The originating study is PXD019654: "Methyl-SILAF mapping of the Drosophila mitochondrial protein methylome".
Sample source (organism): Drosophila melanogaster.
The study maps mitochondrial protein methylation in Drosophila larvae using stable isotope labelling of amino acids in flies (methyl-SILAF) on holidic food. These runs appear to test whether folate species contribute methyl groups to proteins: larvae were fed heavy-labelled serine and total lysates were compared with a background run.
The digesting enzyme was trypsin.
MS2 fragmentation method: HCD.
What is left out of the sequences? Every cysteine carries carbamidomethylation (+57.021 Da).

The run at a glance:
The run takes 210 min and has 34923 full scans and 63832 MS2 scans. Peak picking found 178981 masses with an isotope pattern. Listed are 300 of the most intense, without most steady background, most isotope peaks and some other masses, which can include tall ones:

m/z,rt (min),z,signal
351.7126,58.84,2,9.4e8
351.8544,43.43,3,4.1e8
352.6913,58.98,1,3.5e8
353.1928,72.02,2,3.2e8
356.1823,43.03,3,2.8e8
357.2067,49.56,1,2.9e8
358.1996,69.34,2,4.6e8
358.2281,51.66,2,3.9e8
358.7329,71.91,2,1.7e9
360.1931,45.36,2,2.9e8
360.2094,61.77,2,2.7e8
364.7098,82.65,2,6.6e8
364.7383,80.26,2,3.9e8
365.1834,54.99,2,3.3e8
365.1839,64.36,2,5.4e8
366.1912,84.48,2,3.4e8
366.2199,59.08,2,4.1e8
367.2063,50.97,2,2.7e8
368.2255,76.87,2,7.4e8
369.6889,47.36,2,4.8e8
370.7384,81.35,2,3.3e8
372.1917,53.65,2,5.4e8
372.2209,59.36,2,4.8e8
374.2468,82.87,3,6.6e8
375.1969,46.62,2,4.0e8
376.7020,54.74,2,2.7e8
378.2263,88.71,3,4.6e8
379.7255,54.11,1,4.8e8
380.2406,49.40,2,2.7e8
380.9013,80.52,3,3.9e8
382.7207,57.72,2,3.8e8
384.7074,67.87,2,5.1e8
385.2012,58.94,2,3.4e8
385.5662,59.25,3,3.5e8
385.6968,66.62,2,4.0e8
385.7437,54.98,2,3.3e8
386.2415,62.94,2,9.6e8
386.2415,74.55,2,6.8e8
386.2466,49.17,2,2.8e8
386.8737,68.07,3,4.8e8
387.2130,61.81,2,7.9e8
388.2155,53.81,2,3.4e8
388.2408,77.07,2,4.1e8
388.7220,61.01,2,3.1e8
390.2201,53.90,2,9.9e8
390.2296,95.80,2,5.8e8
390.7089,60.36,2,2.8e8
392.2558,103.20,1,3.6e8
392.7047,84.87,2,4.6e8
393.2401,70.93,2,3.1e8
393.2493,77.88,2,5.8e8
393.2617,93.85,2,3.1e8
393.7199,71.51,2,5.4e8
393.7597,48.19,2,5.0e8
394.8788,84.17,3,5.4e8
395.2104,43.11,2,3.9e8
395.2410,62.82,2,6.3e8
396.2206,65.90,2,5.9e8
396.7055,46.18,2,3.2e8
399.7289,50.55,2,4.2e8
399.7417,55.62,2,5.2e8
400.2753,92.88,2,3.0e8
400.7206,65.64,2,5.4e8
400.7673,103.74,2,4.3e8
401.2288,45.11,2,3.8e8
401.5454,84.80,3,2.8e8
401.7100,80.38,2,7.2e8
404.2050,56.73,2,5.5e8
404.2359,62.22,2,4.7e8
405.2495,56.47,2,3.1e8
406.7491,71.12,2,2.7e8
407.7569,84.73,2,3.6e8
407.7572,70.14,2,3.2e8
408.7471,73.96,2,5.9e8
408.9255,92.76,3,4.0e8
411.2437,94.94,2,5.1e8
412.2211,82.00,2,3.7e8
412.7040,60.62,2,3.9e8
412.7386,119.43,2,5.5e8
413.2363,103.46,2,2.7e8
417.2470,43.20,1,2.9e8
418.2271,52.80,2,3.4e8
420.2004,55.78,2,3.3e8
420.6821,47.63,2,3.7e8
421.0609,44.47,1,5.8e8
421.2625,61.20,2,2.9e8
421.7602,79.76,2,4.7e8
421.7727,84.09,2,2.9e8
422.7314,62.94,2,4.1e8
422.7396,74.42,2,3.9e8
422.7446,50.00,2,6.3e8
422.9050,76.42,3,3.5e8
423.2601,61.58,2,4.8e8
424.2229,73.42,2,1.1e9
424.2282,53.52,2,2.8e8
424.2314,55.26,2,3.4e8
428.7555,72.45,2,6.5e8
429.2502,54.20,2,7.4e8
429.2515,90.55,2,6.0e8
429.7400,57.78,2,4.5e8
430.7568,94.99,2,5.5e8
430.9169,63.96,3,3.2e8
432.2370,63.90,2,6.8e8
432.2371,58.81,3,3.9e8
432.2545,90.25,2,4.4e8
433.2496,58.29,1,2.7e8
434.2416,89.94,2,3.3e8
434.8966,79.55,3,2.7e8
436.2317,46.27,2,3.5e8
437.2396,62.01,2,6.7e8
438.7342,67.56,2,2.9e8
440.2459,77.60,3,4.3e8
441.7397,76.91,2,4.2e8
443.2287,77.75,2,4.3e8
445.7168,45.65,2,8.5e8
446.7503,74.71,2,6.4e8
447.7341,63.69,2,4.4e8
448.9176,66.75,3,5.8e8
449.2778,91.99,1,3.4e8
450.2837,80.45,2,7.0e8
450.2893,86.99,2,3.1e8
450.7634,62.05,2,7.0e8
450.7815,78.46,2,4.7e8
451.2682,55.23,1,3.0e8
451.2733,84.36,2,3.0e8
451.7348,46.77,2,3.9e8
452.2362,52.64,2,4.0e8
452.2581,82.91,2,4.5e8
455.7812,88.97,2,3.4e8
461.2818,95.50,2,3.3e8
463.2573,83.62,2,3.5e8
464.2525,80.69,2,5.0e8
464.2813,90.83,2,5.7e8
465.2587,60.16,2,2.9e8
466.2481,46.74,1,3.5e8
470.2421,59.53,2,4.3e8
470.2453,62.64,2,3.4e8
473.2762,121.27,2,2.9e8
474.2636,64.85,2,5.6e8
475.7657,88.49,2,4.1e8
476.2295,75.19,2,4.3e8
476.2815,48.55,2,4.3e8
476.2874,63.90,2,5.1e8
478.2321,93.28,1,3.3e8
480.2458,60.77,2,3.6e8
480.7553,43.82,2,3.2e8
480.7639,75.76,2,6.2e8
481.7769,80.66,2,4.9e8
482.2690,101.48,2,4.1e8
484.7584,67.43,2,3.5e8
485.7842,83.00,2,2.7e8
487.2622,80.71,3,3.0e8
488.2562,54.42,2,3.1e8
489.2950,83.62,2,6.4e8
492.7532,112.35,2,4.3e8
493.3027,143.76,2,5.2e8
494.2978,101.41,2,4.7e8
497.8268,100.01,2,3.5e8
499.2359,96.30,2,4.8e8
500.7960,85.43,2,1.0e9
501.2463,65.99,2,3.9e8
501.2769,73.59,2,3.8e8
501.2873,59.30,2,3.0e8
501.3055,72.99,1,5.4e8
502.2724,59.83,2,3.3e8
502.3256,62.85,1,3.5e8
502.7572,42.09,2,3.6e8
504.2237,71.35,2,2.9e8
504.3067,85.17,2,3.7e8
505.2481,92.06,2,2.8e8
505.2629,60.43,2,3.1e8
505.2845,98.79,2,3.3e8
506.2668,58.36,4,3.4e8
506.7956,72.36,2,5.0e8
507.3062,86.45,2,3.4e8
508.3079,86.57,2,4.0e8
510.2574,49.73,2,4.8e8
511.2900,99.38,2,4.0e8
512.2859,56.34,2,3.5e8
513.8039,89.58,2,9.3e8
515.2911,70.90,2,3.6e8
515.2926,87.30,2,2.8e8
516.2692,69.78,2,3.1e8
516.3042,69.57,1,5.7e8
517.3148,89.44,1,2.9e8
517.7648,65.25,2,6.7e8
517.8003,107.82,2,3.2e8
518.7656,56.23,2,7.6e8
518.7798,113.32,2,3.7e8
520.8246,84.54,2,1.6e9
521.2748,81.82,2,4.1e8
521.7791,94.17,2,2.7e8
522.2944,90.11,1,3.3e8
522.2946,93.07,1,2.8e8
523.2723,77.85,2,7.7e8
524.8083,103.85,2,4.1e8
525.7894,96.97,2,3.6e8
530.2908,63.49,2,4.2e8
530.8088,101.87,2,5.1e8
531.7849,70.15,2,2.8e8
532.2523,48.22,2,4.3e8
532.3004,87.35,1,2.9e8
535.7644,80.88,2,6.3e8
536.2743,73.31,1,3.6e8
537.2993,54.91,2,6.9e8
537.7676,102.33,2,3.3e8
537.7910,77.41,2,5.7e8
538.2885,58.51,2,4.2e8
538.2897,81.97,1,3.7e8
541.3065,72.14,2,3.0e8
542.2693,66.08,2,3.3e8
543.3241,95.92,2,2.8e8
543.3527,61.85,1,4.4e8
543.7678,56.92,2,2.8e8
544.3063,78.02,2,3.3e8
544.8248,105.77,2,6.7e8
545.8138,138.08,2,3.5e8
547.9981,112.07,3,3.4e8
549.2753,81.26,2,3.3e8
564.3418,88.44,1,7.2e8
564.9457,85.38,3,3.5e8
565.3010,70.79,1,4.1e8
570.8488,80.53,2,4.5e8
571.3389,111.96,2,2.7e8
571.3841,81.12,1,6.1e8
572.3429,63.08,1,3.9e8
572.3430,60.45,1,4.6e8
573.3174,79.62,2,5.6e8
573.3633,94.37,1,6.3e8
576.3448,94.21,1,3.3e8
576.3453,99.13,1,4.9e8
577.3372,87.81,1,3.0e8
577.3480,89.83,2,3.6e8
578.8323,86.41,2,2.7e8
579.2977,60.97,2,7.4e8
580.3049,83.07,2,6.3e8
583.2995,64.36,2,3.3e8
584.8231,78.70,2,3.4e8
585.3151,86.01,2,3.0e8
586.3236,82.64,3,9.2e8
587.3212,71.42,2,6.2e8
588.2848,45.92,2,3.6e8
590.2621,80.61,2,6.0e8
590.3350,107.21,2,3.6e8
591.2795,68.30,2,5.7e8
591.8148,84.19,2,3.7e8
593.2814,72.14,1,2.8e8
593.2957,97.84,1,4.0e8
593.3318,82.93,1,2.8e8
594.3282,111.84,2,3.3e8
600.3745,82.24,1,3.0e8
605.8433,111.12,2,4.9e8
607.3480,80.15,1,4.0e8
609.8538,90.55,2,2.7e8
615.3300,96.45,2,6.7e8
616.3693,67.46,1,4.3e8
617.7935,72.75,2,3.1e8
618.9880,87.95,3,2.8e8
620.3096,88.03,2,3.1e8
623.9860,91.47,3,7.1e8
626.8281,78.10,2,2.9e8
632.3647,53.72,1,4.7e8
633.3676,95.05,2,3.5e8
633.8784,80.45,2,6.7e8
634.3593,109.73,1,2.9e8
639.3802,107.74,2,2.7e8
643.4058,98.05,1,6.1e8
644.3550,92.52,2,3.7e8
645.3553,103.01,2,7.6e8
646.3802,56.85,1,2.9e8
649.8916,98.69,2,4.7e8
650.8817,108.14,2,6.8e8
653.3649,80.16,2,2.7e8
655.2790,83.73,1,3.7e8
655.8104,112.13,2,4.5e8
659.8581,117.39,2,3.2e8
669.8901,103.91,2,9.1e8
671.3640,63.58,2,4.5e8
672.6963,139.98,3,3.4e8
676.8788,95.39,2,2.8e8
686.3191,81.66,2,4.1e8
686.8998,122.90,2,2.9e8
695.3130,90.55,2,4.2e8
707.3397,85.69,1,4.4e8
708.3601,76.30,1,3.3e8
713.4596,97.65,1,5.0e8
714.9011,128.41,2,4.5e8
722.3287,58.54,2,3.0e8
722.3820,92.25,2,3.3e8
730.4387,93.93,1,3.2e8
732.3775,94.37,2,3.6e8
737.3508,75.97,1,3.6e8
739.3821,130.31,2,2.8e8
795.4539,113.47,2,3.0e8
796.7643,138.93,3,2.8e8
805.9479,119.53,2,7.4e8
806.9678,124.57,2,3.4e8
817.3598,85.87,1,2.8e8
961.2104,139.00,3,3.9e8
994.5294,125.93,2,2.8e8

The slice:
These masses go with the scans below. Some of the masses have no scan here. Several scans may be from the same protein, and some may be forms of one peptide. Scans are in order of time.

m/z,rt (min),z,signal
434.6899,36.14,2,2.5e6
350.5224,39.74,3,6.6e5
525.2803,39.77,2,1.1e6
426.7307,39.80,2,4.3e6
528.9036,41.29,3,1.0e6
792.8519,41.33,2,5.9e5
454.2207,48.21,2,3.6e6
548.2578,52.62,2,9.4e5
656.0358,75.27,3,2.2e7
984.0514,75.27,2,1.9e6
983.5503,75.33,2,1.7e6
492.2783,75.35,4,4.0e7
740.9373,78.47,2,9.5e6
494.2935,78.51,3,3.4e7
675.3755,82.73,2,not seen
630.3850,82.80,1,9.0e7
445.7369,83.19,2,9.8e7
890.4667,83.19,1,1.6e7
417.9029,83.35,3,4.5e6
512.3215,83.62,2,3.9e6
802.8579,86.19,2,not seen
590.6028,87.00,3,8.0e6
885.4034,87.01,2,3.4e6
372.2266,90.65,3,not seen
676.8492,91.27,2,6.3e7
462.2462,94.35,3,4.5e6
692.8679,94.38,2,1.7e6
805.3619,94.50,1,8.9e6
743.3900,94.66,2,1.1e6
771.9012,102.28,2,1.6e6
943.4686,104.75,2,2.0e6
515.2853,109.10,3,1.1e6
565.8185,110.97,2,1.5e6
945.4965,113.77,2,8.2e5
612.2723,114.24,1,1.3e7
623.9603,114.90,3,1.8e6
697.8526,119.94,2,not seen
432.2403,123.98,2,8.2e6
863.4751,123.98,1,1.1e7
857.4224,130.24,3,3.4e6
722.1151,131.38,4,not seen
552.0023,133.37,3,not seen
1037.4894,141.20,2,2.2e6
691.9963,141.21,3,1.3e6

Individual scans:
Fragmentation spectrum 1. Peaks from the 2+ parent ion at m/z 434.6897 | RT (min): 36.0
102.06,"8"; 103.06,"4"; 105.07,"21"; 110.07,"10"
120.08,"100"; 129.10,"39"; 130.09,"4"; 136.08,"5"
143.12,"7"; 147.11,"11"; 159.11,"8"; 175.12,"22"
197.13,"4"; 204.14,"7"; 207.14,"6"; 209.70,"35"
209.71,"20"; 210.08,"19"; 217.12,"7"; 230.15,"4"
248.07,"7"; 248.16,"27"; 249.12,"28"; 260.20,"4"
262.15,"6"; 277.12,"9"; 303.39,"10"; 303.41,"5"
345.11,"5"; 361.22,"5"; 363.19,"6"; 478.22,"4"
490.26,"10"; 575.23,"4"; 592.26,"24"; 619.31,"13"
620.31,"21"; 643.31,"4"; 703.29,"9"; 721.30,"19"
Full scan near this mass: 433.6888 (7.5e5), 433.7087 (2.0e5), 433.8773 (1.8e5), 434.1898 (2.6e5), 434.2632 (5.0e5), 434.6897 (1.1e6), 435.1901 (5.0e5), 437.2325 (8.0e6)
Potential peptides:
1. FENDDTK - high
Ions assigned: 147.11: y1 +K; 248.16: y2 +T; 363.19: y3 +D; 478.22: y4 +D; 592.26: y5 +N; 721.30: y6 +E; 277.12: b2 +FE; 129.10: y1-H2O; 130.09: y1-NH3; 230.15: y2-H2O; 575.23: y5-NH3; 703.29: y6-H2O; 249.12: a2; 345.11: internal-NDD; 102.06: immonium E; 120.08: immonium F

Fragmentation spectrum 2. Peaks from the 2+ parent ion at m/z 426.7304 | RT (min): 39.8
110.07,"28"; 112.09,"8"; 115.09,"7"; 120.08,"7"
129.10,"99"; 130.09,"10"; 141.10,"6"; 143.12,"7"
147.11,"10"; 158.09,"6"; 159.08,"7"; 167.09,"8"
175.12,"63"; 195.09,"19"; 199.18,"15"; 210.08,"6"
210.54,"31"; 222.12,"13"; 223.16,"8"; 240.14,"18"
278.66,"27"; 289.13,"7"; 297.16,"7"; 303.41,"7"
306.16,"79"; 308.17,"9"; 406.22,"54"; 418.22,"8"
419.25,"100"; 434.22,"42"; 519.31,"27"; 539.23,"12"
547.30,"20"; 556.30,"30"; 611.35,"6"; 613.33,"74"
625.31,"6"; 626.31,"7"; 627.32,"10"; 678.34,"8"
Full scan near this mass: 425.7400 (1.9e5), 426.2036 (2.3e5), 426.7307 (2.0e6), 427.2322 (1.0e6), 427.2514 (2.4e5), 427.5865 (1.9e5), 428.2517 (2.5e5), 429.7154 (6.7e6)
Potential peptides:
1. [-17.0265]-QKGHIMR - high
Ions assigned: 175.12: y1 +R; 306.16: y2 +M; 419.25: y3 +I; 556.30: y4 +H; 278.66: y4^2+; 613.33: y5 +G; 240.14: b2 +[-17.0265]-QK; 297.16: b3 +G; 434.22: b4 +H; 547.30: b5 +I; 678.34: b6 +M; 158.09: y1-NH3; 289.13: y2-NH3; 222.12: b2-H2O; 406.22: a4; 519.31: a5; 418.22: p-NH3^2+; 167.09: internal-GH-CO; 195.09: internal-GH; 308.17: internal-GHI; 110.07: immonium H; 112.09: immonium R-NH3

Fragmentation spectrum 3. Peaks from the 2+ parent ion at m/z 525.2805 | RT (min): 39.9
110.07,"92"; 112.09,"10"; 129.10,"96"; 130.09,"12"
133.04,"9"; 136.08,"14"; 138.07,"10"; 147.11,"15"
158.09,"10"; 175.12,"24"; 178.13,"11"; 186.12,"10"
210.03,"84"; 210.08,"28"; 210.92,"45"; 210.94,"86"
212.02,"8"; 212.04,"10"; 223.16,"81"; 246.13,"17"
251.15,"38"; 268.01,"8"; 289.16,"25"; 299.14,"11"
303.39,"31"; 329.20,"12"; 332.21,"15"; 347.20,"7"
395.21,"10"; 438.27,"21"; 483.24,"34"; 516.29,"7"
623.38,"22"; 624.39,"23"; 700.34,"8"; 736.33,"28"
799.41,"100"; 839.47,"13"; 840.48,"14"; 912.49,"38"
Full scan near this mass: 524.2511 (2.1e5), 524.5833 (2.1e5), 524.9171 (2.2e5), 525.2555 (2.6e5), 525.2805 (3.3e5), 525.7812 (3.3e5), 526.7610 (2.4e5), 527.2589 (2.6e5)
Potential peptides:
1. HIVQNEGPR - high
Ions assigned: 175.12: y1 +R; 329.20: y3 +GP; 700.34: y6 +QNE; 799.41: y7 +V; 912.49: y8 +I; 251.15: b2 +HI; 158.09: y1-NH3; 332.21: b3-H2O; 223.16: a2; 110.07: immonium H; 112.09: immonium R-NH3

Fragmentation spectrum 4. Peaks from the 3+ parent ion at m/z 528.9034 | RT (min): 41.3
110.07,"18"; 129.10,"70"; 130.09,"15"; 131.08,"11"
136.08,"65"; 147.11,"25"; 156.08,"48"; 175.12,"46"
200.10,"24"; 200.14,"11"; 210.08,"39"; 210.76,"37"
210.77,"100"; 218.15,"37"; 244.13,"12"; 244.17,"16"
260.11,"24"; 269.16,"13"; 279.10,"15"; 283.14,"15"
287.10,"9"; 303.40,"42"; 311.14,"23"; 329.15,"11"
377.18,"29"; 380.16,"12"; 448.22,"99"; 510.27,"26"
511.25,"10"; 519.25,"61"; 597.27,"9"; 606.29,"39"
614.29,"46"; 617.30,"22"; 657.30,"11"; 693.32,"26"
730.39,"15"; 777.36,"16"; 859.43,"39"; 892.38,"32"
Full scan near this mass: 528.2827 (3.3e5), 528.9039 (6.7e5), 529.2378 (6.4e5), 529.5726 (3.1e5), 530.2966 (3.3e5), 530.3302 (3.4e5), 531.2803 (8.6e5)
Potential peptides:
1. KANQGDYDSSAASDR - high
Ions assigned: 175.12: y1 +R; 377.18: y3 +SD; 448.22: y4 +A; 519.25: y5 +A; 606.29: y6 +S; 693.32: y7 +S; 200.14: b2 +KA; 614.29: b6; 777.36: b7 +Y; 892.38: b8 +D; 597.27: b6-NH3; 136.08: immonium Y

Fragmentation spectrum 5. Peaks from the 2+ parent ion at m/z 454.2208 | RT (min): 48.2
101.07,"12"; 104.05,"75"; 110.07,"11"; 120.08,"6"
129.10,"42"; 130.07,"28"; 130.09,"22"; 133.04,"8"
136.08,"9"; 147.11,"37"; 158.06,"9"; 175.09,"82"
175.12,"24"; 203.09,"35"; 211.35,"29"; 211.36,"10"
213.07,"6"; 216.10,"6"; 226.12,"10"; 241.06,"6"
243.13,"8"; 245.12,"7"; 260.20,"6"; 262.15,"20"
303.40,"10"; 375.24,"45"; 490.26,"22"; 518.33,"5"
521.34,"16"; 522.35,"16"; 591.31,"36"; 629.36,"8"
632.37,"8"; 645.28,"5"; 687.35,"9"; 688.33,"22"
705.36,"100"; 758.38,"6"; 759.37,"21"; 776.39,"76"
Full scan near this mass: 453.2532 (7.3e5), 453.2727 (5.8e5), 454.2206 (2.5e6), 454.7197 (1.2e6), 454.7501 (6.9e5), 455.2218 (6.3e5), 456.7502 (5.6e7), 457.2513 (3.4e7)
Potential peptides:
1. MANTDLSR - high
Ions assigned: 175.12: y1 +R; 262.15: y2 +S; 375.24: y3 +L; 490.26: y4 +D; 591.31: y5 +T; 705.36: y6 +N; 776.39: y7 +A; 203.09: b2 +MA; 245.12: y2-NH3; 687.35: y6-H2O; 688.33: y6-NH3; 758.38: y7-H2O; 759.37: y7-NH3; 175.09: a2; 216.10: internal-NT; 104.05: immonium M

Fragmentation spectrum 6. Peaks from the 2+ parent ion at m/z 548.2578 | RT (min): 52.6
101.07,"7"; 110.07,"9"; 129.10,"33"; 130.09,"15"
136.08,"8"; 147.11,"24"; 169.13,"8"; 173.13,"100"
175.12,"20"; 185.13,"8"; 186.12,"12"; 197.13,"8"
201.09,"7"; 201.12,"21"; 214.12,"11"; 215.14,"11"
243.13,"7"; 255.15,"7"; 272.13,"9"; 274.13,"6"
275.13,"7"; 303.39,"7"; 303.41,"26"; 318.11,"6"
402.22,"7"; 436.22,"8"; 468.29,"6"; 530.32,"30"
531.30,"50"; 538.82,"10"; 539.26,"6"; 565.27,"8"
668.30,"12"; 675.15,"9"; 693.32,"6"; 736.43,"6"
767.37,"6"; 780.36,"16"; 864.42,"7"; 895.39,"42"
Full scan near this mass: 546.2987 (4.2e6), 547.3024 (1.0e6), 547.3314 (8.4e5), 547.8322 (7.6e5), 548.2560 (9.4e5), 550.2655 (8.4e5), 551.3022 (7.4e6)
Potential peptides:
1. SLDSQESAMK - high
Ions assigned: 147.11: y1 +K; 436.22: y4 +SAM; 565.27: y5 +E; 693.32: y6 +Q; 780.36: y7 +S; 895.39: y8 +D; 201.12: b2 +SL; 129.10: y1-H2O; 130.09: y1-NH3; 274.13: y5-H2O^2+; 173.13: a2; 101.07: immonium Q

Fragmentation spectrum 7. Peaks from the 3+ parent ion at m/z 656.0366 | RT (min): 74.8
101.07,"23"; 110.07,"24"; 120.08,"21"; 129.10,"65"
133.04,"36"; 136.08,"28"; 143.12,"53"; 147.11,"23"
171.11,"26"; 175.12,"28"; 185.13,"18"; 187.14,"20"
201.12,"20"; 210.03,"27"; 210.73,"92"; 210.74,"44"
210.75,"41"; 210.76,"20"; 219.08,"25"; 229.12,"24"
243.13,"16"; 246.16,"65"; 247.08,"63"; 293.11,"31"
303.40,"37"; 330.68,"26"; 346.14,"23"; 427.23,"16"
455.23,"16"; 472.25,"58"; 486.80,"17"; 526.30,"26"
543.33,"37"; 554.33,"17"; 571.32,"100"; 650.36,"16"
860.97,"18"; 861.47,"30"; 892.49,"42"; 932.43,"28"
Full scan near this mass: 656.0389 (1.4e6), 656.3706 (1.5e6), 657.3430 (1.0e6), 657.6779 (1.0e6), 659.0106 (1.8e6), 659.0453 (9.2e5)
Potential peptides:
1. AVQQVRPILSVDREEAR - fairly high
Ions assigned: 175.12: y1 +R; 246.16: y2 +A; 330.68: y5^2+ +REE; 171.11: b2 +AV; 427.23: b4 +QQ; 526.30: b5 +V; 860.97: b15^2+; 143.12: a2; 650.36: p-NH3^3+; 101.07: immonium Q; 861.47: b15^2+ isotope

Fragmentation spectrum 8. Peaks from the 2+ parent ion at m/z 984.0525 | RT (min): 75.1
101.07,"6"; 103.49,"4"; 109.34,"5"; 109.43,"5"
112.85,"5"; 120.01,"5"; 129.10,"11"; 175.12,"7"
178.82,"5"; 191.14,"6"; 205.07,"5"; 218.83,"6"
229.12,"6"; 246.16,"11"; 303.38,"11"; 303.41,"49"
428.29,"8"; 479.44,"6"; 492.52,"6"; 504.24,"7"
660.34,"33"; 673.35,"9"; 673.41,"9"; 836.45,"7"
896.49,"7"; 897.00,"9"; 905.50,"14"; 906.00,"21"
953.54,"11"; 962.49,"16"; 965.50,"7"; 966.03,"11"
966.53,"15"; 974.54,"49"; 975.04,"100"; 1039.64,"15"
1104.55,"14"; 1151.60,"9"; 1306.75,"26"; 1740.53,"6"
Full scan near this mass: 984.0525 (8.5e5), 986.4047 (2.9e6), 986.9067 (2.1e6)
Potential peptides:
1. AVQQVRPILSVDREEAR as its M+1 isotope - medium
Ions assigned: 175.12: y1 +R; 246.16: y2 +A; 504.24: y4 +EE; 660.34: y5 +R; 1306.75: b12; 896.49: b16^2+; 974.54: p-H2O^2+; 975.04: p-NH3^2+; 101.07: immonium Q; 897.00: b16^2+ isotope

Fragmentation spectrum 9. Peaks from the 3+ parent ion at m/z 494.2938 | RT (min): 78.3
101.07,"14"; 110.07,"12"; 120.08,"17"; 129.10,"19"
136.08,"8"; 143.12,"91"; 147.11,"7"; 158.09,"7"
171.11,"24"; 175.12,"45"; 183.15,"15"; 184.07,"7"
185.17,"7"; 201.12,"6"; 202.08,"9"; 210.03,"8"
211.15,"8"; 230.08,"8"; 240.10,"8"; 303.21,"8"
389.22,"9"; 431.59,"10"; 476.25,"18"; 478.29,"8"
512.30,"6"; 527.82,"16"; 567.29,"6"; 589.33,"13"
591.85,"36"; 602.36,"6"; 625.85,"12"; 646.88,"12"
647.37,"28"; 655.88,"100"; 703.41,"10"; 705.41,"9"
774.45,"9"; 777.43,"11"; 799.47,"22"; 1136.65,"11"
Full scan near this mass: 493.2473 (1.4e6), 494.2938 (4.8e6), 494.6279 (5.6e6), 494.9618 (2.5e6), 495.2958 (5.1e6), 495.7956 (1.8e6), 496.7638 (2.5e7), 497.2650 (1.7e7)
Potential peptides:
1. AVQQVRPILSVDR - high
Ions assigned: 175.12: y1 +R; 389.22: y3 +VD; 476.25: y4 +S; 589.33: y5 +L; 799.47: y7 +PI; 478.29: y8^2+ +R; 527.82: y9^2+ +V; 591.85: y10^2+ +Q; 655.88: y11^2+ +Q; 705.41: y12^2+ +V; 171.11: b2 +AV; 158.09: y1-NH3; 646.88: y11-H2O^2+; 647.37: y11-NH3^2+; 143.12: a2; 183.15: internal-PI-CO; 201.12: internal-LS; 211.15: internal-PI; 512.30: internal-QQVR; 101.07: immonium Q

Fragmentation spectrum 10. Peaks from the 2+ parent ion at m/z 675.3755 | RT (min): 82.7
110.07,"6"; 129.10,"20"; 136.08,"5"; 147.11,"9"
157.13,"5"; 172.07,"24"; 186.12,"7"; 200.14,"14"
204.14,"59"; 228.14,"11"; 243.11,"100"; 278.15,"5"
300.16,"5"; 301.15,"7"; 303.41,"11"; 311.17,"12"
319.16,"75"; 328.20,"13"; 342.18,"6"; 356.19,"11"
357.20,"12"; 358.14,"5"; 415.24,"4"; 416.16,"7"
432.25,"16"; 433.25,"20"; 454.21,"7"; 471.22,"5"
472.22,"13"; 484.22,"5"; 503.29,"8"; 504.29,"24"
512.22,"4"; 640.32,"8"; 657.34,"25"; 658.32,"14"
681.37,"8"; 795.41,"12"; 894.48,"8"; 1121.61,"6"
Potential peptides:
1. NINLVNPTNPPR as its M+1 isotope - medium
Ions assigned: 681.37: y6; 795.41: y7 +N; 894.48: y8 +V; 504.29: y9^2+ +L; 1121.61: y10 +N; 228.14: b2 +NI; 342.18: b3 +N; 200.14: a2

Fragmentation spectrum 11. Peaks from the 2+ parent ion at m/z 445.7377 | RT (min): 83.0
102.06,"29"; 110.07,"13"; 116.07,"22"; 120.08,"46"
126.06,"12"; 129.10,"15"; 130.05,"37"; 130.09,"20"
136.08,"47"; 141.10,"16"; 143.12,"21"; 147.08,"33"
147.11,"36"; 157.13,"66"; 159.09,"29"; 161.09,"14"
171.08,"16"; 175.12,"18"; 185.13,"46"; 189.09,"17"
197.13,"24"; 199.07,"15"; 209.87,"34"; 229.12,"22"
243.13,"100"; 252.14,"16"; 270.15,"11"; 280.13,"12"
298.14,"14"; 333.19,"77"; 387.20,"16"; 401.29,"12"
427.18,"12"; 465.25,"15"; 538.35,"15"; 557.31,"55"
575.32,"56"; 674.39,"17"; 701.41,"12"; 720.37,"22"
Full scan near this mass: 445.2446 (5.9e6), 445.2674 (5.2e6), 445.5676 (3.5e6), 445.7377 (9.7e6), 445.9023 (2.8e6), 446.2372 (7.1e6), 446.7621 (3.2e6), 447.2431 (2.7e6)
Potential peptides:
1. ESVEIWK - high
Ions assigned: 147.11: y1 +K; 333.19: y2 +W; 575.32: y4 +EI; 674.39: y5 +V; 129.10: y1-H2O; 130.09: y1-NH3; 557.31: y4-H2O; 199.07: b2-H2O; 298.14: b3-H2O; 427.18: b4-H2O; 102.06: a1; 189.09: a2; 159.09: immonium W

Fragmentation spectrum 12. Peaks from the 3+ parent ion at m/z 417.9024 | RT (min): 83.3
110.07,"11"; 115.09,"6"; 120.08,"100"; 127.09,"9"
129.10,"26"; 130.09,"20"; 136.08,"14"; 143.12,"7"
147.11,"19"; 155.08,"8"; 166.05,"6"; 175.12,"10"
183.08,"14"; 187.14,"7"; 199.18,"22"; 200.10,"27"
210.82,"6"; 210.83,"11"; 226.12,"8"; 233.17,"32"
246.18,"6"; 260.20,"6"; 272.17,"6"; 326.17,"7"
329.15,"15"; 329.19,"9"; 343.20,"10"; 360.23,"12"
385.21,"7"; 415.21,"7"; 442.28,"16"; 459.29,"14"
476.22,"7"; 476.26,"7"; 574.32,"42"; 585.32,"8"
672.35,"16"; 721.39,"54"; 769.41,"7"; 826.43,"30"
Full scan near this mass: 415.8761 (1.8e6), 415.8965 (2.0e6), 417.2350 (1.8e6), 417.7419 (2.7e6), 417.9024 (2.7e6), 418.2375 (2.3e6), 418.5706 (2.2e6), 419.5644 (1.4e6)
Potential peptides:
1. AQLIGPSGLHMK - high
Ions assigned: 147.11: y1 +K; 415.21: y3 +HM; 585.32: y5 +GL; 672.35: y6 +S; 769.41: y7 +P; 385.21: y7^2+; 826.43: y8 +G; 200.10: b2 +AQ; 129.10: y1-H2O; 130.09: y1-NH3; 183.08: b2-NH3; 110.07: immonium H

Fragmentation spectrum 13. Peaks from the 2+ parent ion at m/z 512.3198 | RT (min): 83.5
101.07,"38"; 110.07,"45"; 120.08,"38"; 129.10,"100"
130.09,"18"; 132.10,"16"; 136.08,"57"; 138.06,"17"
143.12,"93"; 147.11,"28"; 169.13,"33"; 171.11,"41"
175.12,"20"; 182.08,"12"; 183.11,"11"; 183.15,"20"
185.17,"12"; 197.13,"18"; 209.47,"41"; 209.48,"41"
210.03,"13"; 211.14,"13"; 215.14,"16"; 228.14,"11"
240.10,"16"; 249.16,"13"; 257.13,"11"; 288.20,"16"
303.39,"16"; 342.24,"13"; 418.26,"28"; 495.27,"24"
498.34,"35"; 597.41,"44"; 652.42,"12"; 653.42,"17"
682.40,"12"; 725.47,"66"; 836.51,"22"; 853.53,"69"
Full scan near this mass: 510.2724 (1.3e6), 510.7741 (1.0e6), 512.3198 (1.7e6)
Relative to scan 9, the neutral mass is about 457.23 Da lighter. Shared peaks include that scan's b2. Shifted by that mass: scan 9's y5 to 132.10 (y1 here), y7 to 342.24 (y3 here).
Potential peptides:
1. AVQQVRPIL - high
Ions assigned: 132.10: y1 +L; 342.24: y3 +PI; 498.34: y4 +R; 597.41: y5 +V; 725.47: y6 +Q; 853.53: y7 +Q; 171.11: b2 +AV; 682.40: b6; 836.51: y7-NH3; 143.12: a2; 101.07: immonium Q

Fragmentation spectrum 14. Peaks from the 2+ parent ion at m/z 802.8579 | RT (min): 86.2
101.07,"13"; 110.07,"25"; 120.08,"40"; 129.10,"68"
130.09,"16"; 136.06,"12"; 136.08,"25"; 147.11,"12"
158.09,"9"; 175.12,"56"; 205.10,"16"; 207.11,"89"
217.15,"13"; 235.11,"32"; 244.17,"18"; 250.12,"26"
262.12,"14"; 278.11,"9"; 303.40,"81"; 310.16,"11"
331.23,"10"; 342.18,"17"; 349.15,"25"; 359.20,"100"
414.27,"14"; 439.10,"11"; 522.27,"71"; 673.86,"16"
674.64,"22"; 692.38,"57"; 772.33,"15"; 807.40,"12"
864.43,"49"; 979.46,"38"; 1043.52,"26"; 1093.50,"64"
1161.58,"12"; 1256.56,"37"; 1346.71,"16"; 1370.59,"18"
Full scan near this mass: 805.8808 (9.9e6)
Potential peptides:
1. SFNYNDGDGIYPSR - high
Ions assigned: 175.12: y1 +R; 359.20: y3 +PS; 522.27: y4 +Y; 692.38: y6 +GI; 807.40: y7 +D; 864.43: y8 +G; 979.46: y9 +D; 1093.50: y10 +N; 1256.56: y11 +Y; 1370.59: y12 +N; 235.11: b2 +SF; 349.15: b3 +N; 158.09: y1-NH3; 342.18: y3-NH3; 207.11: a2; 250.12: internal-NY-CO; 262.12: internal-FN; 278.11: internal-NY; 120.08: immonium F; 136.08: immonium Y

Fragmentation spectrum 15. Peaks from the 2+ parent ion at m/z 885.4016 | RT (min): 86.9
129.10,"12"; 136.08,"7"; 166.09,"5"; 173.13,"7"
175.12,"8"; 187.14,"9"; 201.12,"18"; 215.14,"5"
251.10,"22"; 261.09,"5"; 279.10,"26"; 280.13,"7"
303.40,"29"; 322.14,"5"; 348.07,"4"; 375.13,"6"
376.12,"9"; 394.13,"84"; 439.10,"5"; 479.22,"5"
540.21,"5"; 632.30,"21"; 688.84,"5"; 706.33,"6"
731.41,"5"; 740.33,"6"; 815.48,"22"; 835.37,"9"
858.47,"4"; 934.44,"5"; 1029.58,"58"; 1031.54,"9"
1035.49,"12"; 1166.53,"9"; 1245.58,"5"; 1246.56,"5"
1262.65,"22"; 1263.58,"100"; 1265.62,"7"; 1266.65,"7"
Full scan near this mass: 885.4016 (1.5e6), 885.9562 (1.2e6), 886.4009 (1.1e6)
Potential peptides:
1. DYDIPMTVEQCRDK - high
Ions assigned: 706.33: y5; 835.37: y6 +E; 934.44: y7 +V; 1035.49: y8 +T; 1166.53: y9 +M; 1263.58: y10 +P; 632.30: y10^2+; 688.84: y11^2+ +I; 279.10: b2 +DY; 394.13: b3 +D; 129.10: y1-H2O; 1245.58: y10-H2O; 1246.56: y10-NH3; 261.09: b2-H2O; 376.12: b3-H2O; 251.10: a2; 173.13: internal-TV-CO; 201.12: internal-TV; 136.08: immonium Y

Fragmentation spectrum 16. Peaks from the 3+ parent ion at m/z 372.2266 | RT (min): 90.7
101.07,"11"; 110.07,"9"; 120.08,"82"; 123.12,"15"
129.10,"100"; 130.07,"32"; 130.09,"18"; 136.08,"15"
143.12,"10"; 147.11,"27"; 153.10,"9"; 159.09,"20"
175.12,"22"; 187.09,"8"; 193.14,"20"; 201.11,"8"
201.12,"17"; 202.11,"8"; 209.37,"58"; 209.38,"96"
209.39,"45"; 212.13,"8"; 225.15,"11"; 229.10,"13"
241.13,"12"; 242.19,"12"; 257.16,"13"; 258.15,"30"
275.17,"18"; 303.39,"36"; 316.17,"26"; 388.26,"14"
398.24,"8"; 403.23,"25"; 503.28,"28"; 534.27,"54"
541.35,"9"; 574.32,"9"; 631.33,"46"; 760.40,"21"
Potential peptides:
1. LKIWADIQK - high
Ions assigned: 147.11: y1 +K; 275.17: y2 +Q; 388.26: y3 +I; 503.28: y4 +D; 574.32: y5 +A; 760.40: y6 +W; 242.19: b2 +LK; 541.35: b4 +IW; 129.10: y1-H2O; 130.09: y1-NH3; 257.16: y2-H2O; 258.15: y2-NH3; 101.07: immonium Q; 159.09: immonium W

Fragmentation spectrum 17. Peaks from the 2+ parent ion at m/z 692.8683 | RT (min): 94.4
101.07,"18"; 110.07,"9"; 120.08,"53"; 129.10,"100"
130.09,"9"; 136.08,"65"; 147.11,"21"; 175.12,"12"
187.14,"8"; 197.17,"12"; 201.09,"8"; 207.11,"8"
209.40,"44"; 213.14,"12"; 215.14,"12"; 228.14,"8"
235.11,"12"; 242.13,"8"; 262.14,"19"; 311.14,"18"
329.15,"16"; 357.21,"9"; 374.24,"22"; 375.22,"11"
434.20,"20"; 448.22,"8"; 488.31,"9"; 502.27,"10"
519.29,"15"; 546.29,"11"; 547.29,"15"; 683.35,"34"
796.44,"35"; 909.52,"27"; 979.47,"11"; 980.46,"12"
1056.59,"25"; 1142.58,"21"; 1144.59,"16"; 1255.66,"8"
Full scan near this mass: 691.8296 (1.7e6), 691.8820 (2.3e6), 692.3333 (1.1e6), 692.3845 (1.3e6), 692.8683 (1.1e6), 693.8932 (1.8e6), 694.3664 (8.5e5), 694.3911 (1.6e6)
Potential peptides:
1. EAQFIIHEIER - high
Ions assigned: 175.12: y1 +R; 546.29: y4 +EIE; 683.35: y5 +H; 796.44: y6 +I; 909.52: y7 +I; 1056.59: y8 +F; 201.09: b2 +EA; 329.15: b3 +Q; 311.14: b3-H2O; 101.07: immonium Q; 110.07: immonium H; 120.08: immonium F

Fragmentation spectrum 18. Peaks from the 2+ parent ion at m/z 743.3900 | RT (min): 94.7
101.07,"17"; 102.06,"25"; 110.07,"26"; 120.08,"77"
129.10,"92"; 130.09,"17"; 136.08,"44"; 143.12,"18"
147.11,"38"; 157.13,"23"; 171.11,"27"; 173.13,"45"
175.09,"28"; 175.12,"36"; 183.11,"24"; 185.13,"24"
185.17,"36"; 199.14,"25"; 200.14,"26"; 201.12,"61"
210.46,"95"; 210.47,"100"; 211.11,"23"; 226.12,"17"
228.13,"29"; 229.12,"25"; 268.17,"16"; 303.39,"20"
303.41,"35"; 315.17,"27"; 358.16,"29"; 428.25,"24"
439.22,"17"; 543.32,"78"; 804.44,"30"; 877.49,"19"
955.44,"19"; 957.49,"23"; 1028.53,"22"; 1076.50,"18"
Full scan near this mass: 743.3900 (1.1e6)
Potential peptides:
1. EVEVAAEVDPELGK as its M+1 isotope - medium
Ions assigned: 147.11: y1 +K; 543.32: y5; 957.49: y9; 1028.53: y10 +A; 229.12: b2 +EV; 358.16: b3 +E; 129.10: y1-H2O; 130.09: y1-NH3; 428.25: y4-H2O; 211.11: b2-H2O; 439.22: b4-H2O; 102.06: a1; 201.12: a2

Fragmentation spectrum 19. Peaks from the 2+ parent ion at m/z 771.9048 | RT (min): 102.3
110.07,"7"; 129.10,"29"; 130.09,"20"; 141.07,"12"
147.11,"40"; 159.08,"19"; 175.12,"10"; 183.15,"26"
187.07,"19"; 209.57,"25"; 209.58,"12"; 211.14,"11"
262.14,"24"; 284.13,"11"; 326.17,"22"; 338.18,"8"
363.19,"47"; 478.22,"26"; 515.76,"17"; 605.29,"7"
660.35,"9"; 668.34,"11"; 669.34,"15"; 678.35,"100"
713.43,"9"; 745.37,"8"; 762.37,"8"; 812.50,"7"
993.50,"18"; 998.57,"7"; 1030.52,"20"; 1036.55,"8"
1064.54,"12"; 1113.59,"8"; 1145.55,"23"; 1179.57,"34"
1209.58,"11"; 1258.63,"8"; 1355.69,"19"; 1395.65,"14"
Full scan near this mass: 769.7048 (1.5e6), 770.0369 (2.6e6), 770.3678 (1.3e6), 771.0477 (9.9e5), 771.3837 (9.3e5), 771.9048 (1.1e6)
Potential peptides:
1. VGLCDGEVLINPTR - fairly high
Ions assigned: 175.12: y1 +R; 713.43: y6; 812.50: y7 +V; 998.57: y9 +GE; 1113.59: y10 +D; 129.10: a2

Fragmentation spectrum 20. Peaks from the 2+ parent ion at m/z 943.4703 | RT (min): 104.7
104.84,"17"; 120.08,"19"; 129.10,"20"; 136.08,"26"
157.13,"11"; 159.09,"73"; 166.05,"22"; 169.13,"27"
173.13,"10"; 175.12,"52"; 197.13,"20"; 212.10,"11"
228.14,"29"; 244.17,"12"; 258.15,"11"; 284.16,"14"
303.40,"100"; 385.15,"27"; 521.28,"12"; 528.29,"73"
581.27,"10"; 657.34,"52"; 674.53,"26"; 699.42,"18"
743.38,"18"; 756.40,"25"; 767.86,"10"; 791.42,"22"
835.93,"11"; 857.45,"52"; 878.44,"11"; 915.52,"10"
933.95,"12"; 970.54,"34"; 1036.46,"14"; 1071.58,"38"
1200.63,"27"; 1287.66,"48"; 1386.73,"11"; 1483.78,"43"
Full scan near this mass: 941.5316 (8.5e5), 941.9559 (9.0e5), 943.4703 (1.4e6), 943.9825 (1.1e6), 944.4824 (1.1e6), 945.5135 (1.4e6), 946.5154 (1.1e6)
Potential peptides:
1. ESWPVSETLTVEPQQR - high
Ions assigned: 175.12: y1 +R; 528.29: y4 +PQQ; 657.34: y5 +E; 756.40: y6 +V; 857.45: y7 +T; 970.54: y8 +L; 1071.58: y9 +T; 1200.63: y10 +E; 1287.66: y11 +S; 1386.73: y12 +V; 1483.78: y13 +P; 385.15: b3-H2O; 581.27: b5-H2O; 169.13: internal-PV-CO; 197.13: internal-PV; 284.16: internal-PVS; 159.09: immonium W

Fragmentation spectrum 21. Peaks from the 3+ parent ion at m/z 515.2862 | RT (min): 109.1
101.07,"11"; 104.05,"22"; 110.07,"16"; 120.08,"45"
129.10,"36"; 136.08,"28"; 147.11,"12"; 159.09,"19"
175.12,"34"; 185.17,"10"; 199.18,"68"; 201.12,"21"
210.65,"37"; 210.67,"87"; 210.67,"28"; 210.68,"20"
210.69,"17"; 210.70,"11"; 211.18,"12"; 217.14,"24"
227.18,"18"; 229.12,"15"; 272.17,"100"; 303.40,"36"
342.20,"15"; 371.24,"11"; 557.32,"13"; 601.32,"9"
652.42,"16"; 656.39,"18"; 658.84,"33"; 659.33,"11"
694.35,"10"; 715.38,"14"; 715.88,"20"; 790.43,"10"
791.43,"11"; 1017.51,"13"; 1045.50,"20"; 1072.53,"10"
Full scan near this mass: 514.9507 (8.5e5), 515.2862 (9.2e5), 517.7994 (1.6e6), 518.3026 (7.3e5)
Potential peptides:
1. ILDIMSEAIREPR as its M+1 isotope - high
Ions assigned: 175.12: y1 +R; 272.17: y2 +P; 557.32: y4 +RE; 601.32: y10^2+; 658.84: y11^2+ +D; 715.38: y12^2+ +L; 227.18: b2 +IL; 342.20: b3 +D; 199.18: a2; 104.05: immonium M; 715.88: y12^2+ isotope

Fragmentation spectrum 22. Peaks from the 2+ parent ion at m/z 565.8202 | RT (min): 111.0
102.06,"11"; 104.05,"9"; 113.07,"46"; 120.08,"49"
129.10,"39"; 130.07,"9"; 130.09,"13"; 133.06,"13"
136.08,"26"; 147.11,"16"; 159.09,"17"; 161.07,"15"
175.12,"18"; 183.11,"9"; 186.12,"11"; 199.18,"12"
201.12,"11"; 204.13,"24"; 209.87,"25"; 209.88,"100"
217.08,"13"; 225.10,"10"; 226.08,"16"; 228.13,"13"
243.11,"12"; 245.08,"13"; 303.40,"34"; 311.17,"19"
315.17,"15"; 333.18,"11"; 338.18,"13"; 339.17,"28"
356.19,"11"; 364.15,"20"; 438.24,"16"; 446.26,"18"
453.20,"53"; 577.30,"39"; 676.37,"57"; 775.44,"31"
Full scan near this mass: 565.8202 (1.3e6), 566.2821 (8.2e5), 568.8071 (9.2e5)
Potential peptides:
1. QNLVVMLEGK - high
Ions assigned: 147.11: y1 +K; 204.13: y2 +G; 333.18: y3 +E; 446.26: y4 +L; 577.30: y5 +M; 676.37: y6 +V; 775.44: y7 +V; 243.11: b2 +QN; 356.19: b3 +L; 129.10: y1-H2O; 130.09: y1-NH3; 186.12: y2-H2O; 315.17: y3-H2O; 225.10: b2-H2O; 226.08: b2-NH3; 338.18: b3-H2O; 339.17: b3-NH3; 438.24: b4-NH3; 102.06: immonium E; 104.05: immonium M

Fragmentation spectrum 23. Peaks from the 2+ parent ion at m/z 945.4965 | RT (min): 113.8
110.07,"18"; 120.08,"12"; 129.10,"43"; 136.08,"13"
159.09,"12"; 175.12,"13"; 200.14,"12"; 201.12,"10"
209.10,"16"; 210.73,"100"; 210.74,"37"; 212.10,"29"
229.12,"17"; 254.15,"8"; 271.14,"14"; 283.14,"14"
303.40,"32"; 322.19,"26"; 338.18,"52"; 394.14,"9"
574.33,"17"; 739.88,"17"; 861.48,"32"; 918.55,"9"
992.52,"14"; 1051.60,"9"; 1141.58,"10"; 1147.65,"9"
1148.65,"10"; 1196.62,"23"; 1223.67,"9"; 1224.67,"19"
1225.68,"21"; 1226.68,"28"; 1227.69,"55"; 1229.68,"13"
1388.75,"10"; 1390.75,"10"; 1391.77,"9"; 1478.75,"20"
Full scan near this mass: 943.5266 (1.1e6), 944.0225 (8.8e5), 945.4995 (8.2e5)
Potential peptides:
1. AKPNPGQGFMPLVVDYR as its M+1 isotope - fairly high
Ions assigned: 175.12: y1 +R; 338.18: y2 +Y; 861.48: y7; 992.52: y8 +M; 1196.62: y10 +GF; 1478.75: y13 +PGQ; 739.88: y13^2+; 200.14: b2 +AK; 283.14: internal-PGQ; 120.08: immonium F; 136.08: immonium Y

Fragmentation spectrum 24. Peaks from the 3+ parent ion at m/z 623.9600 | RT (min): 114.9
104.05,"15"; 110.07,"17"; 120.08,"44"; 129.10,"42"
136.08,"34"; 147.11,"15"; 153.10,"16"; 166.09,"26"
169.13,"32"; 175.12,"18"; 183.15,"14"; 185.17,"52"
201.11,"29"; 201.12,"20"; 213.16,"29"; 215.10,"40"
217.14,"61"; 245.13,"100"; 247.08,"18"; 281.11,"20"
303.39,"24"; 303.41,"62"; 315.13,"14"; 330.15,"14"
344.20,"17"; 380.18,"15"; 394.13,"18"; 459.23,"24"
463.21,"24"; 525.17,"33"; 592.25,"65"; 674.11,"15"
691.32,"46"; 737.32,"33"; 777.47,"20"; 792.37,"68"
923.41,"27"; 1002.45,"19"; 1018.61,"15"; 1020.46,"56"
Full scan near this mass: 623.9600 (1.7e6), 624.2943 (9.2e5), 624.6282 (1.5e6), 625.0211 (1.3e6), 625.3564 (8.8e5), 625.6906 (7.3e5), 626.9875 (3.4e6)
Potential peptides:
1. IVMDYDIPMTVEQCR - high
Ions assigned: 175.12: y1 +R; 463.21: y3 +QC; 592.25: y4 +E; 691.32: y5 +V; 792.37: y6 +T; 923.41: y7 +M; 1020.46: y8 +P; 213.16: b2 +IV; 344.20: b3 +M; 459.23: b4 +D; 737.32: b6 +YD; 1002.45: y8-H2O; 185.17: a2; 201.12: internal-TV; 247.08: internal-MD; 330.15: internal-PMT; 394.13: internal-DYD; 525.17: internal-MDYD; 104.05: immonium M; 136.08: immonium Y

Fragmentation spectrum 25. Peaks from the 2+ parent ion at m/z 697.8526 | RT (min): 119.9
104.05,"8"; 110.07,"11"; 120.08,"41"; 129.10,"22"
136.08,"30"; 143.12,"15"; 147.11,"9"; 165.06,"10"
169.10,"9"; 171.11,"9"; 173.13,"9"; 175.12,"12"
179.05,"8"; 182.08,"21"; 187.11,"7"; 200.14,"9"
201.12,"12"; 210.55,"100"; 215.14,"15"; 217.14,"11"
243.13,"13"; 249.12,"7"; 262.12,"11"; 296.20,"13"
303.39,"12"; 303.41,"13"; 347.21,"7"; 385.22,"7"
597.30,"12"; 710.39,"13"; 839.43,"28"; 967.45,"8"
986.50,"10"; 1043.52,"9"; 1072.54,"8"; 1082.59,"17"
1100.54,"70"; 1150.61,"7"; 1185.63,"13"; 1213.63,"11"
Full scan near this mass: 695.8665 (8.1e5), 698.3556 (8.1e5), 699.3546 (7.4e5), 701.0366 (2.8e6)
Potential peptides:
1. ERVPDLEFGGIY - high
Ions assigned: 182.08: y1 +Y; 385.22: b3 +ERV; 597.30: b5 +PD; 710.39: b6 +L; 839.43: b7 +E; 986.50: b8 +F; 1043.52: b9 +G; 1100.54: b10 +G; 1213.63: b11 +I; 1072.54: a10; 1185.63: a11; 262.12: internal-FGG; 120.08: immonium F; 136.08: immonium Y

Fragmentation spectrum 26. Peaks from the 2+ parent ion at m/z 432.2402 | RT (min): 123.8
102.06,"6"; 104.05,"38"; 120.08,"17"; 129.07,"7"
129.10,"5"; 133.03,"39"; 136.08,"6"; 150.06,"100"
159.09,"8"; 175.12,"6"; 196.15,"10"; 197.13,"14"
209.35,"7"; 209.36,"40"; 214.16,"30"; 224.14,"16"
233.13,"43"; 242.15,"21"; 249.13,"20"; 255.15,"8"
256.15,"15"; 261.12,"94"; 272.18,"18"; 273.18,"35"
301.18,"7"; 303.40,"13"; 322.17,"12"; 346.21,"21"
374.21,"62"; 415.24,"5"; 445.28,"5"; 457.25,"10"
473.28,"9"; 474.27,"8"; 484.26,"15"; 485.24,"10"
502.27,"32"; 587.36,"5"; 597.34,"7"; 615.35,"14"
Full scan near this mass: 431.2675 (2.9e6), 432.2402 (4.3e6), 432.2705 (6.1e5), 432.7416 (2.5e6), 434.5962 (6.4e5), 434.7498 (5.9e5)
Potential peptides:
1. QIPYIVM - fairly high
Ions assigned: 150.06: y1 +M; 249.13: y2 +V; 242.15: b2 +QI; 502.27: b4 +PY; 615.35: b5 +I; 224.14: b2-H2O; 322.17: b3-NH3; 484.26: b4-H2O; 485.24: b4-NH3; 597.34: b5-H2O; 214.16: a2; 474.27: a4; 587.36: a5; 374.21: internal-IPY; 473.28: internal-PYIV; 104.05: immonium M; 136.08: immonium Y

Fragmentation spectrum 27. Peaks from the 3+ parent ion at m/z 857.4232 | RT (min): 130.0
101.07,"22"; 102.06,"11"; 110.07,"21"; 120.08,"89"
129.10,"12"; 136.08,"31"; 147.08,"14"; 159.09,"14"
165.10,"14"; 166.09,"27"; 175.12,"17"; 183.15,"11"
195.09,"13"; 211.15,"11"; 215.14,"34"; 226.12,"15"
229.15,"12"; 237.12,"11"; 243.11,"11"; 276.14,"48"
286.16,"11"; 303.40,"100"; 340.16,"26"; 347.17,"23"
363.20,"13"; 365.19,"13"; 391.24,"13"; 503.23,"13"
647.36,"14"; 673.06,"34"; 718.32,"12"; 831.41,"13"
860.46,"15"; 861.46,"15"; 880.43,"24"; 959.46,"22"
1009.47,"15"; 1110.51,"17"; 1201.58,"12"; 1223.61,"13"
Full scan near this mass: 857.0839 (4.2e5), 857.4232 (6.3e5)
Potential peptides:
1. VWSSFPDTEPSLITEQFNQTSR as its M+1 isotope - fairly high
Ions assigned: 175.12: y1 +R; 363.20: y3 +TS; 880.43: y7; 1009.47: y8 +E; 1110.51: y9 +T; 1223.61: y10 +I; 286.16: b2 +VW; 237.12: y4-H2O^2+; 101.07: immonium Q; 102.06: immonium E; 120.08: immonium F; 159.09: immonium W

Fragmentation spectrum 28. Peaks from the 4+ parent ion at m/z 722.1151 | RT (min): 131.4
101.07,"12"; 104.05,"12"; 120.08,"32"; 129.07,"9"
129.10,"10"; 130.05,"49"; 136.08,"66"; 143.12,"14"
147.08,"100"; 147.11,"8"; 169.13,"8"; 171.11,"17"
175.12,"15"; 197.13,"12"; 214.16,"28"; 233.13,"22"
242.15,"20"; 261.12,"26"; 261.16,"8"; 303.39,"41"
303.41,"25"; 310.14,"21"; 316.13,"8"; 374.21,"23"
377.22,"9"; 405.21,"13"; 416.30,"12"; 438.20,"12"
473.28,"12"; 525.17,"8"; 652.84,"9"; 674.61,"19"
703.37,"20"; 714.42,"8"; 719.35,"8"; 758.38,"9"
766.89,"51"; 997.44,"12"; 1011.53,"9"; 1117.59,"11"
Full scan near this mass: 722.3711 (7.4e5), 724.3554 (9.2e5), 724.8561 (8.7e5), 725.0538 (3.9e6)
Potential peptides:
1. QIPYIVMDYDIPMTVEQCRDKLR as its M+2 isotope - fairly high
Ions assigned: 175.12: y1 +R; 416.30: y3 +KL; 652.84: y10^2+; 766.89: y12^2+ +PM; 242.15: b2 +QI; 714.42: b6; 758.38: y12-NH3^2+; 101.07: a1; 214.16: a2; 374.21: internal-IPY; 473.28: internal-PYIV; 525.17: internal-MDYD; 719.35: internal-PYIVMD; 104.05: immonium M; 136.08: immonium Y

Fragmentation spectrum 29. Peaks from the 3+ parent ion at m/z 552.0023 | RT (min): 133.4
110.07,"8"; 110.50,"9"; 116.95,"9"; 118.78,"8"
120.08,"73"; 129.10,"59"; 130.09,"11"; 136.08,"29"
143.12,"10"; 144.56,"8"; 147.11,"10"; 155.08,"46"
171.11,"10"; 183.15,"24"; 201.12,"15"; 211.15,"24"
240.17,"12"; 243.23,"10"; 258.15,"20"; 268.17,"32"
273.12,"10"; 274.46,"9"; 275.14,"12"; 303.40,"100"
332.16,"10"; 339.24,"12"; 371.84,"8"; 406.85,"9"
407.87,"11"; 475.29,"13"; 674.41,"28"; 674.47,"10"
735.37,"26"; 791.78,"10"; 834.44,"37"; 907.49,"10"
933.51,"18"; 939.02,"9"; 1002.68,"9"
Potential peptides:
1. IPGIPLKVVMESLQK as its M+2 isotope - high
Ions assigned: 147.11: y1 +K; 475.29: y4 +SLQ; 735.37: y6 +ME; 834.44: y7 +V; 933.51: y8 +V; 211.15: b2 +IP; 268.17: b3 +G; 129.10: y1-H2O; 130.09: y1-NH3; 258.15: y2-NH3; 183.15: a2; 240.17: a3; 339.24: internal-PLK

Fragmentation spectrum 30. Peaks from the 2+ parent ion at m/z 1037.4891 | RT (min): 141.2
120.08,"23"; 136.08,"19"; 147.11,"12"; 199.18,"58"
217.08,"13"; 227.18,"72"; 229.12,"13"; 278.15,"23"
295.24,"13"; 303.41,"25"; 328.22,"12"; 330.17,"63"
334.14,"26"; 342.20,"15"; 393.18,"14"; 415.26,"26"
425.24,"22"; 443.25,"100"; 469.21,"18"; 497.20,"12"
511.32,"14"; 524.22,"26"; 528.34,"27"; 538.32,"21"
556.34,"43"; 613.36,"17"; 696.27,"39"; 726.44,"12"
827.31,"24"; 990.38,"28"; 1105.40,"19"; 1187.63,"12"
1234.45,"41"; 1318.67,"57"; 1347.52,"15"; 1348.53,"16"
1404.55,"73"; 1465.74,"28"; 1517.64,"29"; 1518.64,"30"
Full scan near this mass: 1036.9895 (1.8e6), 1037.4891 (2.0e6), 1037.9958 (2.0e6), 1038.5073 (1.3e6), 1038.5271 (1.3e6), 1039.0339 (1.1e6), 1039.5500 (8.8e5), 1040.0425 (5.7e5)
Potential peptides:
1. ILTDILGIEDYMGDMDMK as its M+1 isotope - high
Ions assigned: 147.11: y1 +K; 278.15: y2 +M; 393.18: y3 +D; 524.22: y4 +M; 696.27: y6 +GD; 827.31: y7 +M; 990.38: y8 +Y; 1105.40: y9 +D; 1234.45: y10 +E; 1347.52: y11 +I; 1404.55: y12 +G; 1517.64: y13 +L; 227.18: b2 +IL; 328.22: b3 +T; 443.25: b4 +D; 556.34: b5 +I; 726.44: b7 +LG; 425.24: b4-H2O; 538.32: b5-H2O; 199.18: a2; 415.26: a4; 528.34: a5; 217.08: internal-TD; 229.12: internal-DI; 330.17: internal-LTD; 342.20: internal-DIL; 136.08: immonium Y; 1348.53: y11 isotope; 1518.64: y13 isotope

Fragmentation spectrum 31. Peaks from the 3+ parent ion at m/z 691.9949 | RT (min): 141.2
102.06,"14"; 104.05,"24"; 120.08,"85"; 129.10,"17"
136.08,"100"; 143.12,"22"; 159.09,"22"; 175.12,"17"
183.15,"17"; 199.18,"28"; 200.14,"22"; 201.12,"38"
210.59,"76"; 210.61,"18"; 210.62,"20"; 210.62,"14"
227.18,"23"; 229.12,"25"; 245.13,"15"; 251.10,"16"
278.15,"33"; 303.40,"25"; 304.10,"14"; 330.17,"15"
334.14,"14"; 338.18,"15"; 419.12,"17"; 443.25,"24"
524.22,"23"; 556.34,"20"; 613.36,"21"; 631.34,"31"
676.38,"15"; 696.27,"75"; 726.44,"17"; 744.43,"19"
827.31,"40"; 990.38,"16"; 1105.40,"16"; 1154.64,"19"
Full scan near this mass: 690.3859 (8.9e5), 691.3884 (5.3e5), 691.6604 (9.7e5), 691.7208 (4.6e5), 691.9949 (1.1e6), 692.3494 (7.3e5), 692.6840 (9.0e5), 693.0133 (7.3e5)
Potential peptides:
1. ILTDILGIEDYMGDMDMK as its M+1 isotope - high
Ions assigned: 278.15: y2 +MK; 524.22: y4 +MD; 696.27: y6 +GD; 827.31: y7 +M; 990.38: y8 +Y; 1105.40: y9 +D; 227.18: b2 +IL; 443.25: b4 +TD; 556.34: b5 +I; 726.44: b7 +LG; 129.10: y1-H2O; 199.18: a2; 201.12: internal-DI-CO; 229.12: internal-DI; 304.10: internal-MGD; 330.17: internal-LTD; 419.12: internal-GDMD; 102.06: immonium E; 104.05: immonium M; 136.08: immonium Y

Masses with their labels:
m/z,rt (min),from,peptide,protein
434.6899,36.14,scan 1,FENDDTK,PNPase
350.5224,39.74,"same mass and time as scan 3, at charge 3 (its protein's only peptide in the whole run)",HIVQNEGPR,Rim2 (rests on one peptide)
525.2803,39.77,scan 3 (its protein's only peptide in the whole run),HIVQNEGPR,Rim2 (rests on one peptide)
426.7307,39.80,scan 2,[-17.0265]-QKGHIMR,ND-B14
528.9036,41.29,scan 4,KANQGDYDSSAASDR,GEO02620p1 (E1JGR3)
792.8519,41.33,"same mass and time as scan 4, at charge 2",KANQGDYDSSAASDR,GEO02620p1 (E1JGR3)
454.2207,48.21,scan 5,MANTDLSR,RpL4
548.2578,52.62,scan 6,SLDSQESAMK,PNPase
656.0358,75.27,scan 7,AVQQVRPILSVDREEAR,ND-B14
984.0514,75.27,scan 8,AVQQVRPILSVDREEAR as its M+1 isotope (uncertain),"ND-B14, if the peptide is right"
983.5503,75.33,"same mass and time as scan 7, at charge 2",AVQQVRPILSVDREEAR,ND-B14
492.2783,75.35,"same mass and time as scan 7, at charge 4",AVQQVRPILSVDREEAR,ND-B14
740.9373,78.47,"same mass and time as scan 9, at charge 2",AVQQVRPILSVDR,ND-B14
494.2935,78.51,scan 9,AVQQVRPILSVDR,ND-B14
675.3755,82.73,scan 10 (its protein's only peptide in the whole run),NINLVNPTNPPR as its M+1 isotope (uncertain),"CG4734 protein (E1UIB5), if the peptide is right (rests on one peptide)"
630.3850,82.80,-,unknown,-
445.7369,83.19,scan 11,ESVEIWK,ND-B14
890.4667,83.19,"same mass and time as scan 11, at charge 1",ESVEIWK,ND-B14
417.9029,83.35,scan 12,AQLIGPSGLHMK,PNPase
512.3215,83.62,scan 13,AVQQVRPIL,ND-B14
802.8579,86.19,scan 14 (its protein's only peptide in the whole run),SFNYNDGDGIYPSR,CG4734 protein (E1UIB5) (rests on one peptide)
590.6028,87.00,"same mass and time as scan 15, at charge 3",DYDIPMTVEQCRDK,ND-B14
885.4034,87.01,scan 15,DYDIPMTVEQCRDK,ND-B14
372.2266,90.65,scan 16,LKIWADIQK,RpL4
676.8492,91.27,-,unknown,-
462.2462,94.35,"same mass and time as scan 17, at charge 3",EAQFIIHEIER,PNPase
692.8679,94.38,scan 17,EAQFIIHEIER,PNPase
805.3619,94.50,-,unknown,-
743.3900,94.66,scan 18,EVEVAAEVDPELGK as its M+1 isotope (uncertain),"PNPase, if the peptide is right"
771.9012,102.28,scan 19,VGLCDGEVLINPTR,PNPase
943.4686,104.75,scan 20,ESWPVSETLTVEPQQR,PNPase
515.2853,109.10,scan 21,ILDIMSEAIREPR as its M+1 isotope,PNPase
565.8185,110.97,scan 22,QNLVVMLEGK,PNPase
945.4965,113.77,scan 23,AKPNPGQGFMPLVVDYR as its M+1 isotope,PNPase
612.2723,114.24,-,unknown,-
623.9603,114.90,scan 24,IVMDYDIPMTVEQCR,ND-B14
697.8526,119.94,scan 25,ERVPDLEFGGIY,PNPase
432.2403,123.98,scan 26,QIPYIVM,ND-B14
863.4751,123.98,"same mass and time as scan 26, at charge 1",QIPYIVM,ND-B14
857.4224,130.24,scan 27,VWSSFPDTEPSLITEQFNQTSR as its M+1 isotope,PNPase
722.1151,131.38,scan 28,QIPYIVMDYDIPMTVEQCRDKLR as its M+2 isotope,ND-B14
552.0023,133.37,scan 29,IPGIPLKVVMESLQK as its M+2 isotope,PNPase
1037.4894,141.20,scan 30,ILTDILGIEDYMGDMDMK as its M+1 isotope,PNPase
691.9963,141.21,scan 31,ILTDILGIEDYMGDMDMK as its M+1 isotope,PNPase

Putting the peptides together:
- Scans 1, 6, 12, 17, 19, 20, 21, 22, 23, 25, 27, 29, 30 and 31: 13 peptides of polyribonucleotide nucleotidyltransferase (PNPase, Q9V9X7). These scans cover residues 84-100, 190-203, 220-229, 248-258, 321-342, 395-404, 515-521, 528-545, 562-576, 584-596, 601-628 and 670-681 of its 771 residues. Scan 18 may belong here too.
- Scans 2, 7, 9, 11, 13, 15, 24, 26 and 28: 9 peptides of NADH dehydrogenase [ubiquinone] 1 alpha subcomplex subunit 6 (ND-B14, Q7JZK1). These scans cover residues 10-26, 39-61 and 89-102 of its 124 residues. Scan 8 may belong here too.
- Scans 5 and 16: 2 peptides of Large ribosomal subunit protein uL4 (RpL4, P09180). These scans cover residues 177-185 and 287-294 of its 401 residues.